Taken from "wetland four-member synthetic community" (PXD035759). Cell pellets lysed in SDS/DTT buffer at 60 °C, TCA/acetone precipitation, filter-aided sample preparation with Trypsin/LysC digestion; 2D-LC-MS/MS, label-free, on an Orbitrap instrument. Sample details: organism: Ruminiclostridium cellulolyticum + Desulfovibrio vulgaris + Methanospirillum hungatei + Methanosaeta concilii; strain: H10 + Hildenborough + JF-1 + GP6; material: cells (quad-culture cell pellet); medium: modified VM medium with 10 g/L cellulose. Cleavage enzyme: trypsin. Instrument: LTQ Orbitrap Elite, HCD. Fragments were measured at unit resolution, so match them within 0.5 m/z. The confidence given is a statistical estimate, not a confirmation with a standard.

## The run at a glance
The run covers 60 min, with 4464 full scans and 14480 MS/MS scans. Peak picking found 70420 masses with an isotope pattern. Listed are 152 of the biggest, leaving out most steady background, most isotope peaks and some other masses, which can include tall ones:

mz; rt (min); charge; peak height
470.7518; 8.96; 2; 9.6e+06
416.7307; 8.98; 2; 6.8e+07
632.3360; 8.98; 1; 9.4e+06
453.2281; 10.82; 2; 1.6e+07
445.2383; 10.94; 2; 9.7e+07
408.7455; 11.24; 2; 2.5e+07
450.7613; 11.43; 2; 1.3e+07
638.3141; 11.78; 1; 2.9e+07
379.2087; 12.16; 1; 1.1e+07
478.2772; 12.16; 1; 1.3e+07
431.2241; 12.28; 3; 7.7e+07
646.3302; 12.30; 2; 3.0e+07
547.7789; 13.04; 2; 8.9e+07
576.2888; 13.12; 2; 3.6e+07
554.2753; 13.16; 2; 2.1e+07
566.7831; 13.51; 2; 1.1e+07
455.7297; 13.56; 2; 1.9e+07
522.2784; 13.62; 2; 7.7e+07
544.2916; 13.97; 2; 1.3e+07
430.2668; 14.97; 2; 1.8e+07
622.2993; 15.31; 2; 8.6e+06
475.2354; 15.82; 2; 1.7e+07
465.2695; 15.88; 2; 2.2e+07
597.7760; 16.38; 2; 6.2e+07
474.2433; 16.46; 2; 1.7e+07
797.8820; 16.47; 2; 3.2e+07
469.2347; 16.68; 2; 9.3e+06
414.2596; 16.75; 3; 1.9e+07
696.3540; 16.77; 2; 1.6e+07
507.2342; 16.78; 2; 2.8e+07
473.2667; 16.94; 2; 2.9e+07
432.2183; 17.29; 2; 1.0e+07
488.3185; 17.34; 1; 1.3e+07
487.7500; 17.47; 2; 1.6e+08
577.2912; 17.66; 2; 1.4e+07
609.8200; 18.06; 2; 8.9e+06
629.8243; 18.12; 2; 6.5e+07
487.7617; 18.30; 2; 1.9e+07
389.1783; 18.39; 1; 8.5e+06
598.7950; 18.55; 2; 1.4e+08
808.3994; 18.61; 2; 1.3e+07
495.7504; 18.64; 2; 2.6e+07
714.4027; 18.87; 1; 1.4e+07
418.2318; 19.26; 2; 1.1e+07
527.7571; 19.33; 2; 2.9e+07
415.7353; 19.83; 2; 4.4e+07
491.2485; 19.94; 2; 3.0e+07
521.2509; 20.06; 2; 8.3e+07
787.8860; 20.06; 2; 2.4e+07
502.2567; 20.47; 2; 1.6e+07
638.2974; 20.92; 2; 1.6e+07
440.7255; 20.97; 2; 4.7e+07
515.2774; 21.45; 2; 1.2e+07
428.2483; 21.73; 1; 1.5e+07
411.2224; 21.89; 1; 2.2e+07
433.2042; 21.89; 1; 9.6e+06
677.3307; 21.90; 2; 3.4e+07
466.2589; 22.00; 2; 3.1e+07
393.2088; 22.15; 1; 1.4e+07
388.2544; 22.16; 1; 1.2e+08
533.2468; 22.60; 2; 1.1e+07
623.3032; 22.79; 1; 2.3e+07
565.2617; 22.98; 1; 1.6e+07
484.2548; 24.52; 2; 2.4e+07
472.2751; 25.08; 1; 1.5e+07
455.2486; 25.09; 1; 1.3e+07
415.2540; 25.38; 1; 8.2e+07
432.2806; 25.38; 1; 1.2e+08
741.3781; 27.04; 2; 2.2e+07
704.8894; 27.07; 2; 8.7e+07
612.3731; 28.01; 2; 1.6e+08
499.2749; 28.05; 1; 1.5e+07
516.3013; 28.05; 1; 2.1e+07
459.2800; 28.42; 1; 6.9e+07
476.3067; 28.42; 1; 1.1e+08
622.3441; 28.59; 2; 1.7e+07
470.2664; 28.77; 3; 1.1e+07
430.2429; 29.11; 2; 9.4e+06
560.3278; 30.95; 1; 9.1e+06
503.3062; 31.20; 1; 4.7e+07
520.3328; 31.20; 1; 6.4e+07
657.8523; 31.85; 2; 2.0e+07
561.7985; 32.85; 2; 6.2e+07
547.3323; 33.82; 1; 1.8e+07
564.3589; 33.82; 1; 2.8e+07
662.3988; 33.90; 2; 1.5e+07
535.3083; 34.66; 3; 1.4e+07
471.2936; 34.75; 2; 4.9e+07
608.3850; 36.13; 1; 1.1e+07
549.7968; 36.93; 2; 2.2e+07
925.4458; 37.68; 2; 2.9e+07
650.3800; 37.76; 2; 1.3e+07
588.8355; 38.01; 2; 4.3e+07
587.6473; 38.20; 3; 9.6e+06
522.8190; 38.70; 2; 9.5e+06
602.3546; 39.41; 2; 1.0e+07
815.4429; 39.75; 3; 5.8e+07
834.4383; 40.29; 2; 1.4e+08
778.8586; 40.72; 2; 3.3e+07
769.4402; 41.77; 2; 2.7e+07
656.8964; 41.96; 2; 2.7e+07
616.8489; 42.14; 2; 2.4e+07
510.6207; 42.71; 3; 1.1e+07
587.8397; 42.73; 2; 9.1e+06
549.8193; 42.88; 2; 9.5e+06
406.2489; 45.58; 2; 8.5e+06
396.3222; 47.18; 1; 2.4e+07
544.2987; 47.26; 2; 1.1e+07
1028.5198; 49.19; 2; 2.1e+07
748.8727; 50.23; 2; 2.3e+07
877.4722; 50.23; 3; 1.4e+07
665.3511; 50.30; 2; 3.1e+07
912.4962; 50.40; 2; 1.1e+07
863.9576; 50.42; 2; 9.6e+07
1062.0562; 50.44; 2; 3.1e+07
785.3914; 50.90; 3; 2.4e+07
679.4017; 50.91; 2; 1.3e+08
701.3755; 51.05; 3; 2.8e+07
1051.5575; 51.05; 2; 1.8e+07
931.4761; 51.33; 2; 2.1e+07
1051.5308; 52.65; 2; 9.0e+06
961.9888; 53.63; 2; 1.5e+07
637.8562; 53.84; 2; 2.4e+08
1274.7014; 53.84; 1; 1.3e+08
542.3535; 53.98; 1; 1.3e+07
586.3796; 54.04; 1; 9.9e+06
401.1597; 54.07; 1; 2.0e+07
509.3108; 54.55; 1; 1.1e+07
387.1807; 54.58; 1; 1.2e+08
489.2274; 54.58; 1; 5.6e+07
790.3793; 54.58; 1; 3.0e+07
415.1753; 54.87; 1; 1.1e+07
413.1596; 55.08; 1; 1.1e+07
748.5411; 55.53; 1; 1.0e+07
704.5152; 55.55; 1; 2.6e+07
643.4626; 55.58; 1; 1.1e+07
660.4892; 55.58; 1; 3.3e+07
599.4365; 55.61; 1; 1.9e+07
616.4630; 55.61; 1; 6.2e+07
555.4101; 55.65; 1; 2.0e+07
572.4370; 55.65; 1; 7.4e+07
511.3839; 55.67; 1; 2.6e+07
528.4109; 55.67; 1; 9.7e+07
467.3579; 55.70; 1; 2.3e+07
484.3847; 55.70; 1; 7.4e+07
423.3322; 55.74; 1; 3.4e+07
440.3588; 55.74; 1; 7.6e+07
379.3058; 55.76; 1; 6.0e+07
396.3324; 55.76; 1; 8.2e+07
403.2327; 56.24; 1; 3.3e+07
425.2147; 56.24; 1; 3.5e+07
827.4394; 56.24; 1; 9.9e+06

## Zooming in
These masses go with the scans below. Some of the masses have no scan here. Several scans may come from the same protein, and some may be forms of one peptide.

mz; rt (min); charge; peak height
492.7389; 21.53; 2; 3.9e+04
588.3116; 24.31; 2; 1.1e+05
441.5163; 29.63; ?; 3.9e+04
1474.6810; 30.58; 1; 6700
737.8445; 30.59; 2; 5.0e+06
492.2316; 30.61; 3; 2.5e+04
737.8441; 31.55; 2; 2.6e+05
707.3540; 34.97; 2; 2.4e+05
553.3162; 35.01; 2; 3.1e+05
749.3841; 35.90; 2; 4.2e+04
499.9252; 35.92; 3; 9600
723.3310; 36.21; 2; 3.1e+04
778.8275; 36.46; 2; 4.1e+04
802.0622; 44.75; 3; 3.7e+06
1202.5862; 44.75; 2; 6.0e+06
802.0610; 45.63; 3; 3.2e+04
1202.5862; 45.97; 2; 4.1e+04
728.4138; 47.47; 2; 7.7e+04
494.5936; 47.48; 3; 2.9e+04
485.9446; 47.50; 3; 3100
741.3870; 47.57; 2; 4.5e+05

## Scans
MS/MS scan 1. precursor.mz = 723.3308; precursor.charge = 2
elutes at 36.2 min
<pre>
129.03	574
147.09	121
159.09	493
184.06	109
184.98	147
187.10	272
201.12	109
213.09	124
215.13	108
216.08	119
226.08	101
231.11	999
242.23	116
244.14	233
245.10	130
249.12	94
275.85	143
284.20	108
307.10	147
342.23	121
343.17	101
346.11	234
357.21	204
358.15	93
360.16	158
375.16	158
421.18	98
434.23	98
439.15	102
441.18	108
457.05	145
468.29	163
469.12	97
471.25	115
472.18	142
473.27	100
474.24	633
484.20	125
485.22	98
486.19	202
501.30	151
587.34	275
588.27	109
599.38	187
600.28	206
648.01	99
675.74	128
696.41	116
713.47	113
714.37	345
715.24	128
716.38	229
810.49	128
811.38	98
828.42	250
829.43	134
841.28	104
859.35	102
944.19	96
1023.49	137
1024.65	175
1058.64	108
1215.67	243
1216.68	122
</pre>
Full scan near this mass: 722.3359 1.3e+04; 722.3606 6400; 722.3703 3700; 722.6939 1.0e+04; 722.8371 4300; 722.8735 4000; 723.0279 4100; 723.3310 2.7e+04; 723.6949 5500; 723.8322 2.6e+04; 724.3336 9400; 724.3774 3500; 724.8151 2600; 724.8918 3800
Marked peaks:
* 231.11 = y2 +PD
* 346.11 = y3 +D
* 474.24 = y4 +K
* 587.34 = y5 +I
* 716.38 = y6 +E
* 829.43 = y7 +L
* 1058.64 = y9 +ND
* 859.35 = b8
* 1215.67 = b11 +IKD
* 213.09 = y2-H2O
* 184.06 = b3-H2O
* 484.20 = b5-H2O
* 841.28 = b8-H2O
* 360.16 = a4
* 714.37 = precursor-H2O++
* 159.09 = immonium W
* 588.27 = y5 iso1
* 1216.68 = b11 iso1
Sequence: GSGWNDLEIKDPD
Probability correct: 99%
From: cellulase (Ccel_1101, B8HZW0)

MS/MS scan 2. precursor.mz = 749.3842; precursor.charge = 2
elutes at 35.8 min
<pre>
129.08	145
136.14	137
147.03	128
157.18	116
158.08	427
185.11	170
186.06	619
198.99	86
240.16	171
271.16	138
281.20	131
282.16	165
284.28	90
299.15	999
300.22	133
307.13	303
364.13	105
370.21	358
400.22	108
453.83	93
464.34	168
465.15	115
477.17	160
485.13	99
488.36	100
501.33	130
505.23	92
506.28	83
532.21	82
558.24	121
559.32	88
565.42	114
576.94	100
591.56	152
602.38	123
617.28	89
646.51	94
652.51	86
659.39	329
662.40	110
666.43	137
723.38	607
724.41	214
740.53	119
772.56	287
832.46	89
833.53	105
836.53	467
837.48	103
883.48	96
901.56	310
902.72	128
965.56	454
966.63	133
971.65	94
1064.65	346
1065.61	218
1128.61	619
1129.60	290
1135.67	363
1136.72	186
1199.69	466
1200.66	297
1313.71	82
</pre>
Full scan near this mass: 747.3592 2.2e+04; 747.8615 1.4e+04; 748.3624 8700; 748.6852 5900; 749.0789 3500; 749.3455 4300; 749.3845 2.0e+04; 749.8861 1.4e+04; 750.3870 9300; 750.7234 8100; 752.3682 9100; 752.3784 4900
Marked peaks:
* 147.03 = y1 +K
* 464.34 = y4 +M[+15.9949]GL
* 565.42 = y5 +T
* 666.43 = y6 +T
* 723.38 = y7 +G
* 836.53 = y8 +L
* 965.56 = y9 +E
* 1128.61 = y10 +Y
* 1199.69 = y11 +A
* 186.06 = b2 +NA
* 299.15 = b3 +L
* 370.21 = b4 +A
* 662.40 = b6 +YE
* 832.46 = b8 +LG
* 129.08 = y1-H2O
* 281.20 = b3-H2O
* 282.16 = b3-NH3
* 158.08 = a2
* 271.16 = a3
* 505.23 = a5
* 740.53 = precursor-H2O++
* 136.14 = immonium Y
* 724.41 = y7 iso1
* 837.48 = y8 iso1
* 966.63 = y9 iso1
* 1129.60 = y10 iso1
* 1200.66 = y11 iso1
Sequence: NALAYELGTTM[+15.9949]GLK
Probability correct: 99%
From: cellulase (Ccel_1101, B8HZW0)

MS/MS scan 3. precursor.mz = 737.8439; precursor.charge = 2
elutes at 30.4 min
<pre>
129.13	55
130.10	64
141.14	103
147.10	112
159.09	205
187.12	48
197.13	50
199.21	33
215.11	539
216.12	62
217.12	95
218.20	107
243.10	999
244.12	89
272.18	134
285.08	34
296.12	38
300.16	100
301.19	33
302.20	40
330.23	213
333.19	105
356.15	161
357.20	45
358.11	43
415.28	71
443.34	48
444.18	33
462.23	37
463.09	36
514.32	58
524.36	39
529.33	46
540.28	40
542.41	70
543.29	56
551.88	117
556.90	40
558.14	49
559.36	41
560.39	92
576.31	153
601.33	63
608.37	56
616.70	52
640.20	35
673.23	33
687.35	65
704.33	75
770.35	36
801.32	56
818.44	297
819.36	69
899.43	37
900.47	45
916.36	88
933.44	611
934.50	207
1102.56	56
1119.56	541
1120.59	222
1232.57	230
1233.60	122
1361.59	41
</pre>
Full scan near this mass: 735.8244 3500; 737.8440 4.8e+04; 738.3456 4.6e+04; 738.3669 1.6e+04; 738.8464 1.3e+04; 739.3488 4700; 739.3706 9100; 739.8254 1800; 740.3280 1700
Marked peaks:
* 147.10 = y1 +K
* 218.20 = y2 +A
* 333.19 = y3 +D
* 462.23 = y4 +E
* 576.31 = y5 +N
* 704.33 = y6 +Q
* 818.44 = y7 +N
* 933.44 = y8 +D
* 1119.56 = y9 +W
* 560.39 = y9++
* 1232.57 = y10 +L
* 616.70 = y10++
* 1361.59 = y11 +E
* 243.10 = b2 +LE
* 356.15 = b3 +L
* 542.41 = b4 +W
* 899.43 = b7 +DNQ
* 129.13 = y1-H2O
* 130.10 = y1-NH3
* 687.35 = y6-NH3
* 801.32 = y7-NH3
* 916.36 = y8-NH3
* 524.36 = b4-H2O
* 215.11 = a2
* 514.32 = a4
* 159.09 = immonium W
* 357.20 = b3 iso1
* 819.36 = y7 iso1
* 934.50 = y8 iso1
* 1120.59 = y9 iso1
* 1233.60 = y10 iso1
Sequence: LELWDNQNEDAK
Probability correct: 99%
From: cellulase (Ccel_1101, B8HZW0)

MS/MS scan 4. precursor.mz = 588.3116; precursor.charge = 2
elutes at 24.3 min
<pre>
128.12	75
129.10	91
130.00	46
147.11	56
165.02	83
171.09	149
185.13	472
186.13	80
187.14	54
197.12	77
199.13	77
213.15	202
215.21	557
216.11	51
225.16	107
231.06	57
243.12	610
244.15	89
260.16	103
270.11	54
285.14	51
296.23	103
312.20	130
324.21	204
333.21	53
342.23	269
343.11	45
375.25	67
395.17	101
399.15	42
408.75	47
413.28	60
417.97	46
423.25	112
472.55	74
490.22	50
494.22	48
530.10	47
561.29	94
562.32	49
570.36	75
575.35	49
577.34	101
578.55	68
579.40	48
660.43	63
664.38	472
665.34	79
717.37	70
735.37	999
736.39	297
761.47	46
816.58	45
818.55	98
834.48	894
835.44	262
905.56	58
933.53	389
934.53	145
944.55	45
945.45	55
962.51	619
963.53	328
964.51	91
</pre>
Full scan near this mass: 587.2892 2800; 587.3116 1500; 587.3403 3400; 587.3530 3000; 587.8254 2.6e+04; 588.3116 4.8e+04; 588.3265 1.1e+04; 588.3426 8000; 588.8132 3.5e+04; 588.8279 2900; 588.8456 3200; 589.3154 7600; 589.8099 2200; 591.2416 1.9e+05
Marked peaks:
* 147.11 = y1 +K
* 260.16 = y2 +L
* 375.25 = y3 +D
* 490.22 = y4 +D
* 577.34 = y5 +S
* 664.38 = y6 +S
* 735.37 = y7 +A
* 834.48 = y8 +V
* 933.53 = y9 +V
* 243.12 = b2 +EL
* 342.23 = b3 +V
* 129.10 = y1-H2O
* 717.37 = y7-H2O
* 225.16 = b2-H2O
* 324.21 = b3-H2O
* 423.25 = b4-H2O
* 215.21 = a2
* 413.28 = a4
* 665.34 = y6 iso1
* 736.39 = y7 iso1
* 835.44 = y8 iso1
* 934.53 = y9 iso1
Sequence: ELVVASSDDLK
Probability correct: 99%
From: Lipoprotein (MCON_1633, F4BU62, Methanothrix soehngenii)

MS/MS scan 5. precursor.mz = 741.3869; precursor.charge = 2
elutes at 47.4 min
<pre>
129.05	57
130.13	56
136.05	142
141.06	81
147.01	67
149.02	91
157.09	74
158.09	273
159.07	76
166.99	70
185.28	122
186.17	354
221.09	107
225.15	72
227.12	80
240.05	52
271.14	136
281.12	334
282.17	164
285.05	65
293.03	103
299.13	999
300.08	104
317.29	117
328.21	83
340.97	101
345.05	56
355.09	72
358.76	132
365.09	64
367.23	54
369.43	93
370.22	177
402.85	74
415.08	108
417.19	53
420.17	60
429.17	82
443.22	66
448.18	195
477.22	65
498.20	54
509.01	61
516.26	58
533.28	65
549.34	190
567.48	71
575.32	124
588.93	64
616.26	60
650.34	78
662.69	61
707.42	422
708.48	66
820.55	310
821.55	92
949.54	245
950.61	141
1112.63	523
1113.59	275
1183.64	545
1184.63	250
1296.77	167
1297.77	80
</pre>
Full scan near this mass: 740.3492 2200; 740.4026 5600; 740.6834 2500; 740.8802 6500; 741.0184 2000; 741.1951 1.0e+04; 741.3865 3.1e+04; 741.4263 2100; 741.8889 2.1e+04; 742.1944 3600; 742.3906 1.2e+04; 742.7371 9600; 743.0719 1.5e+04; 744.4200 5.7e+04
Against scan 2, the neutral mass is about 15.99 Da lighter. Recurring here: scan 2's b2, b3, b4 and y1. Moved by the same mass: that scan's y4 to 448.18, y5 to 549.34, y6 to 650.34, y7 to 707.42, y8 to 820.55.
Marked peaks:
* 147.01 = y1 +K
* 317.29 = y3 +GL
* 448.18 = y4 +M
* 549.34 = y5 +T
* 650.34 = y6 +T
* 707.42 = y7 +G
* 820.55 = y8 +L
* 949.54 = y9 +E
* 1112.63 = y10 +Y
* 1183.64 = y11 +A
* 1296.77 = y12 +L
* 186.17 = b2 +NA
* 299.13 = b3 +L
* 370.22 = b4 +A
* 533.28 = b5 +Y
* 129.05 = y1-H2O
* 281.12 = b3-H2O
* 516.26 = b5-NH3
* 158.09 = a2
* 271.14 = a3
* 136.05 = immonium Y
* 708.48 = y7 iso1
* 821.55 = y8 iso1
* 950.61 = y9 iso1
* 1113.59 = y10 iso1
* 1184.63 = y11 iso1
* 1297.77 = y12 iso1
Sequence: NALAYELGTTMGLK
Probability correct: 99%
From: cellulase (Ccel_1101, B8HZW0)

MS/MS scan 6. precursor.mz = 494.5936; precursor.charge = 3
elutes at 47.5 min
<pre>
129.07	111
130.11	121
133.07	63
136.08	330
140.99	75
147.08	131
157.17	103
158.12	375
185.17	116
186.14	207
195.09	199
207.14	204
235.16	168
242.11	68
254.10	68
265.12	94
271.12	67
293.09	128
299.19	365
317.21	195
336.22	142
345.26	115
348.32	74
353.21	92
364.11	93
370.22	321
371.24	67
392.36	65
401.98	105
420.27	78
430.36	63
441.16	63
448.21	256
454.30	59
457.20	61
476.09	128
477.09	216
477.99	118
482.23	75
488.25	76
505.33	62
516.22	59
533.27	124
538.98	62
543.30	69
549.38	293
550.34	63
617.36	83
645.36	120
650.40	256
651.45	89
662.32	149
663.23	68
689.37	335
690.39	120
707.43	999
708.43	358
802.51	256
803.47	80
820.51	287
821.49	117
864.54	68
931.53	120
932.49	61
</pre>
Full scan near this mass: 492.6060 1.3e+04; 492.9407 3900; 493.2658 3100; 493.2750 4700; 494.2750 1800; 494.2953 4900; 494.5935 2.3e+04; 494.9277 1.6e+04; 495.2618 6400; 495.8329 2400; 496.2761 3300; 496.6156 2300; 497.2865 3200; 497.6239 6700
The same neutral mass as scan 5, at another charge and at about the same time. The peaks in common include that scan's b5, y1, y3, y4, y5, y6, y7 and y8.
Marked peaks:
* 147.08 = y1 +K
* 317.21 = y3 +GL
* 448.21 = y4 +M
* 549.38 = y5 +T
* 650.40 = y6 +T
* 707.43 = y7 +G
* 820.51 = y8 +L
* 186.14 = b2 +NA
* 299.19 = b3 +L
* 370.22 = b4 +A
* 533.27 = b5 +Y
* 662.32 = b6 +E
* 129.07 = y1-H2O
* 130.11 = y1-NH3
* 242.11 = y2-H2O
* 345.26 = y7-H2O++
* 931.53 = y9-H2O
* 353.21 = b4-NH3
* 516.22 = b5-NH3
* 645.36 = b6-NH3
* 158.12 = a2
* 271.12 = a3
* 505.33 = a5
* 136.08 = immonium Y
* 371.24 = b4 iso1
* 550.34 = y5 iso1
* 651.45 = y6 iso1
* 663.23 = b6 iso1
* 708.43 = y7 iso1
* 821.49 = y8 iso1
Sequence: NALAYELGTTMGLK
Probability correct: 99%
From: cellulase (Ccel_1101, B8HZW0)

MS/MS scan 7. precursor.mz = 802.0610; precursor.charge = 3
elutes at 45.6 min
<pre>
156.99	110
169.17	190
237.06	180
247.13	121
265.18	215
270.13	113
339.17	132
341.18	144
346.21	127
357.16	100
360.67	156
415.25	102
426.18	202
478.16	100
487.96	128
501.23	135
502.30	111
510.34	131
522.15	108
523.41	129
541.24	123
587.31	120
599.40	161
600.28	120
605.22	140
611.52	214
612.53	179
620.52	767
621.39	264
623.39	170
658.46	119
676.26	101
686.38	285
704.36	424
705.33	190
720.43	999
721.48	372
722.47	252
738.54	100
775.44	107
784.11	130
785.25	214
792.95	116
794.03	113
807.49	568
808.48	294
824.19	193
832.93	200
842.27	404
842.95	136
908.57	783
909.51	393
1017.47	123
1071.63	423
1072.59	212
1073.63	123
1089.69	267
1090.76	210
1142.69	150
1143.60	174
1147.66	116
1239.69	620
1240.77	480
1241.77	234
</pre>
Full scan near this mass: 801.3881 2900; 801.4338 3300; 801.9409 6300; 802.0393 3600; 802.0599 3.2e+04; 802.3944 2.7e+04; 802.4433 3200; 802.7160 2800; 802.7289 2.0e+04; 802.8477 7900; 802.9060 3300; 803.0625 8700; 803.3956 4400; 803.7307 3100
Marked peaks:
* 510.34 = y4
* 623.39 = y5 +L
* 720.43 = y6 +P
* 807.49 = y7 +S
* 908.57 = y8 +T
* 1071.63 = y9 +Y
* 1142.69 = y10 +A
* 1239.69 = y11 +P
* 620.52 = y11++
* 842.27 = y16++
* 265.18 = b2 +YT
* 842.95 = b17++
* 611.52 = y11-H2O++
* 247.13 = b2-H2O
* 346.21 = b3-H2O
* 704.36 = b7-H2O
* 658.46 = b14-H2O++
* 705.33 = b7-H2O iso1
* 721.48 = y6 iso1
* 808.48 = y7 iso1
* 909.51 = y8 iso1
* 1072.59 = y9 iso1
* 1240.77 = y11 iso1
Sequence: YTVDGSVPTASSPAYTSPLSFTR
Probability correct: 99%
From: cellulase (Ccel_1101, B8HZW0)

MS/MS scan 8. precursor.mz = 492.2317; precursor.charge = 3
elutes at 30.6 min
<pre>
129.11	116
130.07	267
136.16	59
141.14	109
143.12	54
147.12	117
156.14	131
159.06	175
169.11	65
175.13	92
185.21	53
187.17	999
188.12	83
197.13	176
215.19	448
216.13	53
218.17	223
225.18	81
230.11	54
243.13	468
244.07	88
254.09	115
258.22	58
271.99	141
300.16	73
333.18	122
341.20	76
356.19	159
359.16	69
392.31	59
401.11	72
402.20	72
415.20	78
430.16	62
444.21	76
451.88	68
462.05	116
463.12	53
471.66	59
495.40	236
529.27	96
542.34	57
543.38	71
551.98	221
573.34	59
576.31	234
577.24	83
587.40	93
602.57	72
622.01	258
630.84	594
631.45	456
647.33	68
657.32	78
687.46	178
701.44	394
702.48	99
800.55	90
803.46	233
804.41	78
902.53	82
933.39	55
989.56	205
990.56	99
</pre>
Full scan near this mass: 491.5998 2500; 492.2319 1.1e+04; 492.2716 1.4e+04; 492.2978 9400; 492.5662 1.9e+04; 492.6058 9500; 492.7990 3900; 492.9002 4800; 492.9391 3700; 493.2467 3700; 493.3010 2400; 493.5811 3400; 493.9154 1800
The same neutral mass as scan 3, in a different charge state and at about the same time. The peaks in common include scan 3's b2, b3, b4, y1, y2, y3, y5 and y8.
Marked peaks:
* 147.12 = y1 +K
* 218.17 = y2 +A
* 333.18 = y3 +D
* 576.31 = y5 +NE
* 933.39 = y8 +DNQ
* 243.13 = b2 +LE
* 356.19 = b3 +L
* 542.34 = b4 +W
* 657.32 = b5 +D
* 129.11 = y1-H2O
* 130.07 = y1-NH3
* 444.21 = y4-H2O
* 225.18 = b2-H2O
* 215.19 = a2
* 159.06 = immonium W
* 577.24 = y5 iso1
Sequence: LELWDNQNEDAK
Probability correct: 99%
From: cellulase (Ccel_1101, B8HZW0)

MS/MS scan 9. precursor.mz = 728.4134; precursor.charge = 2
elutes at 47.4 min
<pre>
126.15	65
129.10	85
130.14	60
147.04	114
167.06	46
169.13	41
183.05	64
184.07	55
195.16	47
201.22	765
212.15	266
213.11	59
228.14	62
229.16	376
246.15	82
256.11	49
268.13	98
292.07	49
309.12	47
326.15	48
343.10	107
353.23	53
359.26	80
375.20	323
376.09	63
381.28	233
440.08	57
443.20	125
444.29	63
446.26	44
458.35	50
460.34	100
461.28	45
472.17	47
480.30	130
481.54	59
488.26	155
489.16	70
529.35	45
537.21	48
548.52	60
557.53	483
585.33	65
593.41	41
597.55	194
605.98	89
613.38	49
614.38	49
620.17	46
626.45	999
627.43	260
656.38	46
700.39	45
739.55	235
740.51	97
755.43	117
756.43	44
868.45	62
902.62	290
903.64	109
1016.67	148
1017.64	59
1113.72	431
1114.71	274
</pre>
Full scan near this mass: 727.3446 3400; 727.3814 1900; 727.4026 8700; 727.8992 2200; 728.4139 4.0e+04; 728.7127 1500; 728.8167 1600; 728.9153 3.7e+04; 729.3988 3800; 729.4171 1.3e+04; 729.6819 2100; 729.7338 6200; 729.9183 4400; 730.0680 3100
Marked peaks:
* 147.04 = y1 +K
* 246.15 = y2 +V
* 359.26 = y3 +L
* 458.35 = y4 +V
* 529.35 = y5 +A
* 626.45 = y6 +P
* 739.55 = y7 +I
* 902.62 = y8 +Y
* 1016.67 = y9 +N
* 1113.72 = y10 +P
* 557.53 = y10++
* 614.38 = y11++ +N
* 229.16 = b2 +DL
* 343.10 = b3 +N
* 129.10 = y1-H2O
* 228.14 = y2-H2O
* 212.15 = b2-NH3
* 326.15 = b3-NH3
* 537.21 = b5-NH3
* 700.39 = b6-NH3
* 201.22 = a2
* 627.43 = y6 iso1
* 740.51 = y7 iso1
* 903.64 = y8 iso1
* 1017.64 = y9 iso1
* 1114.71 = y10 iso1
Sequence: DLNPNYIPAVLVK
Probability correct: 99%
From: L-ribulose-5-phosphate 4-epimerase (Ccel_3467, B8I292)

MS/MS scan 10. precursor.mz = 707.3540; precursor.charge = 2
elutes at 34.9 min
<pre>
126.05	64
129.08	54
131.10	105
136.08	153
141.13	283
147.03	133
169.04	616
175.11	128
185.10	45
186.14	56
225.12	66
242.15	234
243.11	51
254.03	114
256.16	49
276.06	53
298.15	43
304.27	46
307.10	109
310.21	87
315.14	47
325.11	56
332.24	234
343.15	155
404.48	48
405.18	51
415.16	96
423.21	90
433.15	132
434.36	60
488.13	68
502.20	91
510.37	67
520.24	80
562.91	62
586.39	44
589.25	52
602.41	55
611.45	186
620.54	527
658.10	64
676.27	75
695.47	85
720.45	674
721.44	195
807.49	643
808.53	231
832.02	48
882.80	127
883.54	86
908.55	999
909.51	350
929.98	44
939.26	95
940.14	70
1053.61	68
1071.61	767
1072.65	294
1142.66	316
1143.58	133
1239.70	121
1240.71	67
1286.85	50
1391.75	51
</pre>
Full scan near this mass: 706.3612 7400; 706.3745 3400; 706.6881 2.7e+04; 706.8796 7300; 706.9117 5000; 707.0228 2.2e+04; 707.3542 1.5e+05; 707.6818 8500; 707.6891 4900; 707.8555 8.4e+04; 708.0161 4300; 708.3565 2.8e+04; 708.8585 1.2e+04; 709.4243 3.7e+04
Compared with scan 7, this peptide measures about 990.47 Da lighter. Shared peaks include scan 7's y4, y6, y7, y8, y9, y10, y11 and y11++.
Marked peaks:
* 423.21 = y3 +FTR
* 510.37 = y4 +S
* 720.45 = y6 +PL
* 807.49 = y7 +S
* 404.48 = y7++
* 908.55 = y8 +T
* 1071.61 = y9 +Y
* 1142.66 = y10 +A
* 1239.70 = y11 +P
* 620.54 = y11++
* 343.15 = b4
* 1053.61 = y9-H2O
* 562.91 = y10-H2O++
* 611.45 = y11-H2O++
* 254.03 = b3-H2O
* 325.11 = b4-H2O
* 488.13 = b5-H2O
* 589.25 = b6-H2O
* 676.27 = b7-H2O
* 147.03 = a2
* 315.14 = a4
* 175.11 = b2 or y1
* 136.08 = immonium Y
* 721.44 = y6 iso1
* 808.53 = y7 iso1
* 909.51 = y8 iso1
* 1072.65 = y9 iso1
* 1143.58 = y10 iso1
* 1240.71 = y11 iso1
Sequence: SSPAYTSPLSFTR
Probability correct: 99%
From: cellulase (Ccel_1101, B8HZW0)

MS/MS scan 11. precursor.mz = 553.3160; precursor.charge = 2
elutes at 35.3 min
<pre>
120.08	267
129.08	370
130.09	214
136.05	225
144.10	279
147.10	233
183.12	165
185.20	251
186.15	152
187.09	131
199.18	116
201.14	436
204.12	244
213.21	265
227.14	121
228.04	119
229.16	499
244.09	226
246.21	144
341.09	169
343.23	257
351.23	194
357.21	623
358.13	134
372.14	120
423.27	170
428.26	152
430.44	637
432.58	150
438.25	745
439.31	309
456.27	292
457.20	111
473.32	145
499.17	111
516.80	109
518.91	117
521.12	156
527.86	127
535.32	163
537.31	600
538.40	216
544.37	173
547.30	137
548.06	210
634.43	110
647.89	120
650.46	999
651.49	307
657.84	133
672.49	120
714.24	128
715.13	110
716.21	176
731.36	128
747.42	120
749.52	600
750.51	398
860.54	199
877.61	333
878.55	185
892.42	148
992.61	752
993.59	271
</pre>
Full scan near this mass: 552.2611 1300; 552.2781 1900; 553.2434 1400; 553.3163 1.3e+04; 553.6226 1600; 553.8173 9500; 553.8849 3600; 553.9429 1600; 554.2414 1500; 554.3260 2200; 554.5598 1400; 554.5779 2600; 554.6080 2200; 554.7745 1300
Marked peaks:
* 147.10 = y1 +K
* 204.12 = y2 +G
* 351.23 = y3 +F
* 438.25 = y4 +S
* 537.31 = y5 +V
* 650.46 = y6 +L
* 749.52 = y7 +V
* 877.61 = y8 +Q
* 992.61 = y9 +D
* 229.16 = b2 +ID
* 357.21 = b3 +Q
* 456.27 = b4 +V
* 129.08 = y1-H2O
* 860.54 = y8-NH3
* 201.14 = a2
* 428.26 = a4
* 544.37 = precursor-H2O++
* 120.08 = immonium F
* 358.13 = b3 iso1
* 457.20 = b4 iso1
* 538.40 = y5 iso1
* 651.49 = y6 iso1
* 878.55 = y8 iso1
* 993.59 = y9 iso1
Sequence: IDQVLVSFGK
Probability correct: 99%
From: Signal recognition particle receptor FtsY (ftsY, B8I7R9)

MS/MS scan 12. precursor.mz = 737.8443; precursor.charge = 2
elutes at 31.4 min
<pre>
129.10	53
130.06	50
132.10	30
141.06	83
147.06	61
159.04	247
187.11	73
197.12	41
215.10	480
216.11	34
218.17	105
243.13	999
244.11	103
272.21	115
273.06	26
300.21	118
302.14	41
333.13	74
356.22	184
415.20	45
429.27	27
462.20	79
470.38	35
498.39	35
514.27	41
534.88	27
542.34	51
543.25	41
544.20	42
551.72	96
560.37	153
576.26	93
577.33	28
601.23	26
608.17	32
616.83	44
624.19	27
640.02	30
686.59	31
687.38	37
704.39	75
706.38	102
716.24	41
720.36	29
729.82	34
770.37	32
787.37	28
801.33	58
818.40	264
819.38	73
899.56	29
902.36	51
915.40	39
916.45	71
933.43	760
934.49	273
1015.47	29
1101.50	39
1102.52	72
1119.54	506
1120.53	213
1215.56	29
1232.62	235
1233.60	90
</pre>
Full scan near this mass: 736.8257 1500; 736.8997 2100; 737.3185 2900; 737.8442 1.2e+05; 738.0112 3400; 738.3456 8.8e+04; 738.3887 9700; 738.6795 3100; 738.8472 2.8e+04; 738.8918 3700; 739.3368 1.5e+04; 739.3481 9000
Same neutral mass as scan 8, at another charge. Recurring here: that scan's b2, b3, b4, y1, y2, y3, y5 and y8.
Marked peaks:
* 147.06 = y1 +K
* 218.17 = y2 +A
* 333.13 = y3 +D
* 462.20 = y4 +E
* 576.26 = y5 +N
* 704.39 = y6 +Q
* 818.40 = y7 +N
* 933.43 = y8 +D
* 1119.54 = y9 +W
* 560.37 = y9++
* 1232.62 = y10 +L
* 616.83 = y10++
* 243.13 = b2 +LE
* 356.22 = b3 +L
* 542.34 = b4 +W
* 899.56 = b7 +DNQ
* 129.10 = y1-H2O
* 687.38 = y6-NH3
* 801.33 = y7-NH3
* 915.40 = y8-H2O
* 916.45 = y8-NH3
* 1101.50 = y9-H2O
* 1102.52 = y9-NH3
* 1215.56 = y10-NH3
* 215.10 = a2
* 514.27 = a4
* 551.72 = y9-H2O++ or y9-NH3++
* 159.04 = immonium W
* 577.33 = y5 iso1
* 819.38 = y7 iso1
* 934.49 = y8 iso1
* 1120.53 = y9 iso1
* 1233.60 = y10 iso1
Sequence: LELWDNQNEDAK
Probability correct: 99%
From: cellulase (Ccel_1101, B8HZW0)

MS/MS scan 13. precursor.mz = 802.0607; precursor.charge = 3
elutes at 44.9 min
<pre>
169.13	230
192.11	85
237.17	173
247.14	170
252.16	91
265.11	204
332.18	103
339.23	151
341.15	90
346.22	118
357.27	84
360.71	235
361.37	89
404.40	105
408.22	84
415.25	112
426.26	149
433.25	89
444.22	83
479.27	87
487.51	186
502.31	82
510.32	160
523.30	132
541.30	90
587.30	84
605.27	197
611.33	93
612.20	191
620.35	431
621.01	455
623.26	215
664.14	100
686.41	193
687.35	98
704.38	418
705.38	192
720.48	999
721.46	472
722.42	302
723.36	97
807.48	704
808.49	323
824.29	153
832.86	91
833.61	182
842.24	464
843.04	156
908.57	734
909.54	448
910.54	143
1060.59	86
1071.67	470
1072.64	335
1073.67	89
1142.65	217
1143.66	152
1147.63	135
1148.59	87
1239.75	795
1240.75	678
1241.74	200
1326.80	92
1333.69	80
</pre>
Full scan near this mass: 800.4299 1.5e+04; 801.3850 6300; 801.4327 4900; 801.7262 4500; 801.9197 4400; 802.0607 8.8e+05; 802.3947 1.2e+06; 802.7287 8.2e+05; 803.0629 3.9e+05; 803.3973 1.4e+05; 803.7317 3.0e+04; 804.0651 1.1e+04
The same precursor as scan 7. Shared peaks include that scan's y6, y7, y8, y9, y10, y11, y11++ and y16++.
Marked peaks:
* 510.32 = y4
* 720.48 = y6 +PL
* 807.48 = y7 +S
* 404.40 = y7++
* 908.57 = y8 +T
* 1071.67 = y9 +Y
* 1142.65 = y10 +A
* 1239.75 = y11 +P
* 620.35 = y11++
* 1326.80 = y12 +S
* 664.14 = y12++
* 842.24 = y16++
* 265.11 = b2 +YT
* 479.27 = b4 +VD
* 623.26 = b6 +GS
* 1333.69 = b14
* 611.33 = y11-H2O++
* 247.14 = b2-H2O
* 346.22 = b3-H2O
* 704.38 = b7-H2O
* 1060.59 = b11-H2O
* 1147.63 = b12-H2O
* 237.17 = a2
* 705.38 = b7-H2O iso1
* 721.46 = y6 iso1
* 808.49 = y7 iso1
* 909.54 = y8 iso1
* 1072.64 = y9 iso1
* 1143.66 = y10 iso1
* 1148.59 = b12-H2O iso1
* 1240.75 = y11 iso1
Sequence: YTVDGSVPTASSPAYTSPLSFTR
Probability correct: 99%
From: cellulase (Ccel_1101, B8HZW0)

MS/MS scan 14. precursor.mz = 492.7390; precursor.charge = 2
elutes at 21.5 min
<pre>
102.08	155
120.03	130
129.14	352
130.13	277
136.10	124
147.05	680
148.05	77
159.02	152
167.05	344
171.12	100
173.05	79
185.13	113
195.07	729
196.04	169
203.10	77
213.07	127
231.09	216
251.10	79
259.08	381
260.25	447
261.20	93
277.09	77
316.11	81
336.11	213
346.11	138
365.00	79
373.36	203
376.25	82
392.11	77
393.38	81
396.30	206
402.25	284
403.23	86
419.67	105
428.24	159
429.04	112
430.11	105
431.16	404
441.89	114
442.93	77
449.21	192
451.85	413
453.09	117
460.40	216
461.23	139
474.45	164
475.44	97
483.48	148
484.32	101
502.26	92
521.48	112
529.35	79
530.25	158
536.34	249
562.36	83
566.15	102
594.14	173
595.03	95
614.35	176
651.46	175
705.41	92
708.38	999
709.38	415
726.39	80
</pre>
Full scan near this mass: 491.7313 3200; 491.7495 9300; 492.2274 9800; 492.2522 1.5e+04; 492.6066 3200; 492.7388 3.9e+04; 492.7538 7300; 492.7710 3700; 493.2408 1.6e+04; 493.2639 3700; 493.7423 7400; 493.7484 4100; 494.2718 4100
Marked peaks:
* 147.05 = y1 +K
* 260.25 = y2 +L
* 373.36 = y3 +L
* 536.34 = y4 +Y
* 651.46 = y5 +D
* 708.38 = y6 +G
* 428.24 = y7++ +M[+15.9949]
* 277.09 = b2 +EM[+15.9949]
* 449.21 = b4 +GD
* 129.14 = y1-H2O
* 259.08 = b2-H2O
* 316.11 = b3-H2O
* 431.16 = b4-H2O
* 594.14 = b5-H2O
* 102.08 = a1
* 136.10 = immonium Y
* 709.38 = y6 iso1
Sequence: EM[+15.9949]GDYLLK
Probability correct: 99%
From: Aminotransferase class-III (Ccel_1814, B8I321)

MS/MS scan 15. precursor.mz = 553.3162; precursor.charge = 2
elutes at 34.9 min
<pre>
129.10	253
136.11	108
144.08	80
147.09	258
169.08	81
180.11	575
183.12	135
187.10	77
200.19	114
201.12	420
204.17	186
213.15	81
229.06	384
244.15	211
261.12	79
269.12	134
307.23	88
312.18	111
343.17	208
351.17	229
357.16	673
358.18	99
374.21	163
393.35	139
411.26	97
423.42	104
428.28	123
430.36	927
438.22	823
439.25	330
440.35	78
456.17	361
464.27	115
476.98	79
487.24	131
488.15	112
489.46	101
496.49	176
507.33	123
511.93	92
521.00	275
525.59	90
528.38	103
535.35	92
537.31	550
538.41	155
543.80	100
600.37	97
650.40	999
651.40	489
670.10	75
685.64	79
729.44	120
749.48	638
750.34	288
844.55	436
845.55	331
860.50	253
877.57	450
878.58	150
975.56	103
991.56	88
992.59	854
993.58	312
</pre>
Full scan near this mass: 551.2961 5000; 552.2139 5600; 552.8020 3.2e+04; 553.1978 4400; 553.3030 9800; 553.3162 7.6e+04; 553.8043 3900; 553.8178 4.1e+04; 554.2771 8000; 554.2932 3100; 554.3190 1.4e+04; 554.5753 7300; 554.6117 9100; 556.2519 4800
Same precursor as scan 11 and at about the same time. The peaks in common include that scan's y2, y3, y4, y5, y6, y7, y8 and y9.
Marked peaks:
* 147.09 = y1 +K
* 204.17 = y2 +G
* 351.17 = y3 +F
* 438.22 = y4 +S
* 537.31 = y5 +V
* 269.12 = y5++
* 650.40 = y6 +L
* 749.48 = y7 +V
* 877.57 = y8 +Q
* 992.59 = y9 +D
* 229.06 = b2 +ID
* 357.16 = b3 +Q
* 456.17 = b4 +V
* 129.10 = y1-H2O
* 187.10 = y2-NH3
* 860.50 = y8-NH3
* 201.12 = a2
* 428.28 = a4
* 358.18 = b3 iso1
* 439.25 = y4 iso1
* 538.41 = y5 iso1
* 651.40 = y6 iso1
* 750.34 = y7 iso1
* 878.58 = y8 iso1
* 993.58 = y9 iso1
Sequence: IDQVLVSFGK
Probability correct: 99%
From: Signal recognition particle receptor FtsY (ftsY, B8I7R9)

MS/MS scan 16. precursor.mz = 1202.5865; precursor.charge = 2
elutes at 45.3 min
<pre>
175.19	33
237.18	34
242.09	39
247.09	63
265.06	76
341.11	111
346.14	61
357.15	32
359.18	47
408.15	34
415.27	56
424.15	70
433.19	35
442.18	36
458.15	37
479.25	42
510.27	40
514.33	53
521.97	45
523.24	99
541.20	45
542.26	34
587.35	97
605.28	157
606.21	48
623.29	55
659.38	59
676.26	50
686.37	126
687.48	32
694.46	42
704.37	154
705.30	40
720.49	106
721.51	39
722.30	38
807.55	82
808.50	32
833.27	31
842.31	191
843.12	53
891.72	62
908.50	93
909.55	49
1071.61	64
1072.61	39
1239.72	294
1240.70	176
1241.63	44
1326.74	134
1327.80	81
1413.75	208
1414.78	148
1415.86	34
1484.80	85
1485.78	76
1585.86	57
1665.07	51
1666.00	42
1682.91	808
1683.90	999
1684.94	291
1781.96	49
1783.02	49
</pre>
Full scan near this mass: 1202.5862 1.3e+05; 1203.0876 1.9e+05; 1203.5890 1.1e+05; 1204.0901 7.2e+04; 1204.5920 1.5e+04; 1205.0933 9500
The same neutral mass as scan 13, at another charge and at about the same time. The peaks in common include that scan's y4, y6, y7, y8, y9, y11, y12 and y16++.
Marked peaks:
* 175.19 = y1 +R
* 510.27 = y4 +SFT
* 720.49 = y6 +PL
* 807.55 = y7 +S
* 908.50 = y8 +T
* 1071.61 = y9 +Y
* 1239.72 = y11 +PA
* 1326.74 = y12 +S
* 1413.75 = y13 +S
* 1484.80 = y14 +A
* 1585.86 = y15 +T
* 1682.91 = y16 +P
* 842.31 = y16++
* 265.06 = b2 +YT
* 479.25 = b4 +VD
* 623.29 = b6 +GS
* 247.09 = b2-H2O
* 346.14 = b3-H2O
* 605.28 = b6-H2O
* 704.37 = b7-H2O
* 237.18 = a2
* 694.46 = a7
* 606.21 = b6-H2O iso1
* 705.30 = b7-H2O iso1
* 721.51 = y6 iso1
* 808.50 = y7 iso1
* 909.55 = y8 iso1
* 1072.61 = y9 iso1
* 1240.70 = y11 iso1
* 1327.80 = y12 iso1
* 1414.78 = y13 iso1
* 1485.78 = y14 iso1
* 1683.90 = y16 iso1
Sequence: YTVDGSVPTASSPAYTSPLSFTR
Probability correct: 98%
From: cellulase (Ccel_1101, B8HZW0)

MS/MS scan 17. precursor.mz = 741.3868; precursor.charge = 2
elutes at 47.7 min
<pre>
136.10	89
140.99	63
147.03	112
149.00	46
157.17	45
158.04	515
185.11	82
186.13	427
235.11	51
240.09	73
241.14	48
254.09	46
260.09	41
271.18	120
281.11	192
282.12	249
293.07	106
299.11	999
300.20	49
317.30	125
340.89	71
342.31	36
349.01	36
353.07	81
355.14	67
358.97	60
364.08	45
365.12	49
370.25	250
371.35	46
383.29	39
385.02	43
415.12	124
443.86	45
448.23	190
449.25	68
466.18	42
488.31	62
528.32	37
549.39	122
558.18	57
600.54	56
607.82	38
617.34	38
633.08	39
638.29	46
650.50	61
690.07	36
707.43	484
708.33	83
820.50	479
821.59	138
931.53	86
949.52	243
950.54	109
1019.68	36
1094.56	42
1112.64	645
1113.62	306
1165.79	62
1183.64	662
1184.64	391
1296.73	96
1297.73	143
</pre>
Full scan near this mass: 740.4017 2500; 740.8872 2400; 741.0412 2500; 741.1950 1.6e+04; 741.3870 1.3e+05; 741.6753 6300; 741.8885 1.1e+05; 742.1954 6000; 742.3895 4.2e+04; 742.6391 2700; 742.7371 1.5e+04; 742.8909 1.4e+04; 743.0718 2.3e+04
The same neutral mass as scan 6, in a different charge state and at about the same time. Shared peaks include scan 6's b4, y1, y3, y4, y5, y6, y7 and y8.
Marked peaks:
* 147.03 = y1 +K
* 260.09 = y2 +L
* 317.30 = y3 +G
* 448.23 = y4 +M
* 549.39 = y5 +T
* 650.50 = y6 +T
* 707.43 = y7 +G
* 820.50 = y8 +L
* 949.52 = y9 +E
* 1112.64 = y10 +Y
* 1183.64 = y11 +A
* 1296.73 = y12 +L
* 186.13 = b2 +NA
* 299.11 = b3 +L
* 370.25 = b4 +A
* 931.53 = y9-H2O
* 1094.56 = y10-H2O
* 281.11 = b3-H2O
* 282.12 = b3-NH3
* 158.04 = a2
* 271.18 = a3
* 342.31 = a4
* 136.10 = immonium Y
* 371.35 = b4 iso1
* 449.25 = y4 iso1
* 708.33 = y7 iso1
* 821.59 = y8 iso1
* 950.54 = y9 iso1
* 1113.62 = y10 iso1
* 1184.64 = y11 iso1
Sequence: NALAYELGTTMGLK
Probability correct: 99%
From: cellulase (Ccel_1101, B8HZW0)

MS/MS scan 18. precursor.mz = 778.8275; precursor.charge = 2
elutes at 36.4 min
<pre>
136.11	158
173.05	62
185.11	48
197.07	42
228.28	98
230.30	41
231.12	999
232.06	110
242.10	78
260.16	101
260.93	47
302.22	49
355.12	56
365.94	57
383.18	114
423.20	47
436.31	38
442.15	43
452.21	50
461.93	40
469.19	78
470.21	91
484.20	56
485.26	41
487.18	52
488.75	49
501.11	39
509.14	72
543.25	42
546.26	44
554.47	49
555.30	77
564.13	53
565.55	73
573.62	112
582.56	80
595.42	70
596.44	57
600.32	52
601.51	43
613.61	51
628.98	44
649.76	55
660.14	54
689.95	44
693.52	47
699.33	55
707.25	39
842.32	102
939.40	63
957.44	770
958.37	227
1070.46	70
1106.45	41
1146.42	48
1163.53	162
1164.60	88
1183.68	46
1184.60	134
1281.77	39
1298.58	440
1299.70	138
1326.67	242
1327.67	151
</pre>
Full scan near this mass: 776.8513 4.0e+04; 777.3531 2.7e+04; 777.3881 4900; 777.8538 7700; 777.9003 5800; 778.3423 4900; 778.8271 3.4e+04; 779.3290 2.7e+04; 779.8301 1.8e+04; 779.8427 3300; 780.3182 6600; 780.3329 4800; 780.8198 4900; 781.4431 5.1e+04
Marked peaks: none
Sequence: no reliable match

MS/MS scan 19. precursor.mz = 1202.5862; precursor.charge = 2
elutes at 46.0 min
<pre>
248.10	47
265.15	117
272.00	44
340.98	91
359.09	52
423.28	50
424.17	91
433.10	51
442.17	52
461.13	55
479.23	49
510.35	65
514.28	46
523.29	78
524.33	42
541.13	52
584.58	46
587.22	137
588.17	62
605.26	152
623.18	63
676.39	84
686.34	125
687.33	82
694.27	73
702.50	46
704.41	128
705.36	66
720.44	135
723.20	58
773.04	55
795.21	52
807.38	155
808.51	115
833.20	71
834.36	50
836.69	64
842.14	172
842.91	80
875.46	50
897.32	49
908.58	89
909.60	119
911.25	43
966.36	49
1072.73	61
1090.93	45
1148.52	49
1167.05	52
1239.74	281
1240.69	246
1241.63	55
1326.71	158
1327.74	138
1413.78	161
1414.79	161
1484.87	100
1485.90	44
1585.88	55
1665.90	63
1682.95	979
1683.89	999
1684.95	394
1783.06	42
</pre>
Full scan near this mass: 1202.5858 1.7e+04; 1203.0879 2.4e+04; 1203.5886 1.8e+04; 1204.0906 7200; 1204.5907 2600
The same precursor as scan 16. Shared peaks include scan 16's y8, y11, y12, y13, y14, y15, y16 and y16++.
Marked peaks:
* 423.28 = y3 +FTR
* 510.35 = y4 +S
* 720.44 = y6 +PL
* 807.38 = y7 +S
* 908.58 = y8 +T
* 1239.74 = y11 +PAY
* 1326.71 = y12 +S
* 1413.78 = y13 +S
* 1484.87 = y14 +A
* 1585.88 = y15 +T
* 1682.95 = y16 +P
* 842.14 = y16++
* 265.15 = b2 +YT
* 479.23 = b4 +VD
* 702.50 = y6-H2O
* 1665.90 = y16-NH3
* 461.13 = b4-H2O
* 605.26 = b6-H2O
* 704.41 = b7-H2O
* 1240.69 = y11 iso1
* 1327.74 = y12 iso1
* 1414.79 = y13 iso1
* 1485.90 = y14 iso1
* 1683.89 = y16 iso1
Sequence: YTVDGSVPTASSPAYTSPLSFTR
Probability correct: 99%
From: cellulase (Ccel_1101, B8HZW0)

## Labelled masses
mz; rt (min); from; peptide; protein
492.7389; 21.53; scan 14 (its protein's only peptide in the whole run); EM[+15.9949]GDYLLK; Aminotransferase class-III (B8I321) (rests on one peptide)
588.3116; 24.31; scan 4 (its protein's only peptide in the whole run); ELVVASSDDLK; Lipoprotein (F4BU62) (rests on one peptide)
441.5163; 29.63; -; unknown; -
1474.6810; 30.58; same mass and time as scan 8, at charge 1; LELWDNQNEDAK; cellulase (B8HZW0)
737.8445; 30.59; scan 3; LELWDNQNEDAK; cellulase (B8HZW0)
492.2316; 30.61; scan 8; LELWDNQNEDAK; cellulase (B8HZW0)
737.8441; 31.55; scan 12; LELWDNQNEDAK; cellulase (B8HZW0)
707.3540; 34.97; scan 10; SSPAYTSPLSFTR; cellulase (B8HZW0)
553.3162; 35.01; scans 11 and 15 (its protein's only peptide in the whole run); IDQVLVSFGK; ftsY (rests on one peptide)
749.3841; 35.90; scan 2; NALAYELGTTM[+15.9949]GLK; cellulase (B8HZW0)
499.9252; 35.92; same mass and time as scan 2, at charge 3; NALAYELGTTM[+15.9949]GLK; cellulase (B8HZW0)
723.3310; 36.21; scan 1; GSGWNDLEIKDPD; cellulase (B8HZW0)
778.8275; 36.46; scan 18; unknown; -
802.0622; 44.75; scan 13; YTVDGSVPTASSPAYTSPLSFTR; cellulase (B8HZW0)
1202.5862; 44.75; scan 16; YTVDGSVPTASSPAYTSPLSFTR; cellulase (B8HZW0)
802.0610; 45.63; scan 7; YTVDGSVPTASSPAYTSPLSFTR; cellulase (B8HZW0)
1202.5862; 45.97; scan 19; YTVDGSVPTASSPAYTSPLSFTR; cellulase (B8HZW0)
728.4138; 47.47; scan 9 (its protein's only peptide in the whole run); DLNPNYIPAVLVK; L-ribulose-5-phosphate 4-epimerase (B8I292) (rests on one peptide)
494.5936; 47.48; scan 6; NALAYELGTTMGLK; cellulase (B8HZW0)
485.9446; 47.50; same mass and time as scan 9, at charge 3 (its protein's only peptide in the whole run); DLNPNYIPAVLVK; L-ribulose-5-phosphate 4-epimerase (B8I292) (rests on one peptide)
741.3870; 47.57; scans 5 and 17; NALAYELGTTMGLK; cellulase (B8HZW0)

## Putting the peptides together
- Scans 1, 2, 3, 5, 6, 7, 8, 10, 12, 13, 16, 17 and 19: 5 peptides of cellulase (Ccel_1101, B8HZW0). These scans cover residues 140-162, 259-270, 296-309 and 384-396 of its 621 residues.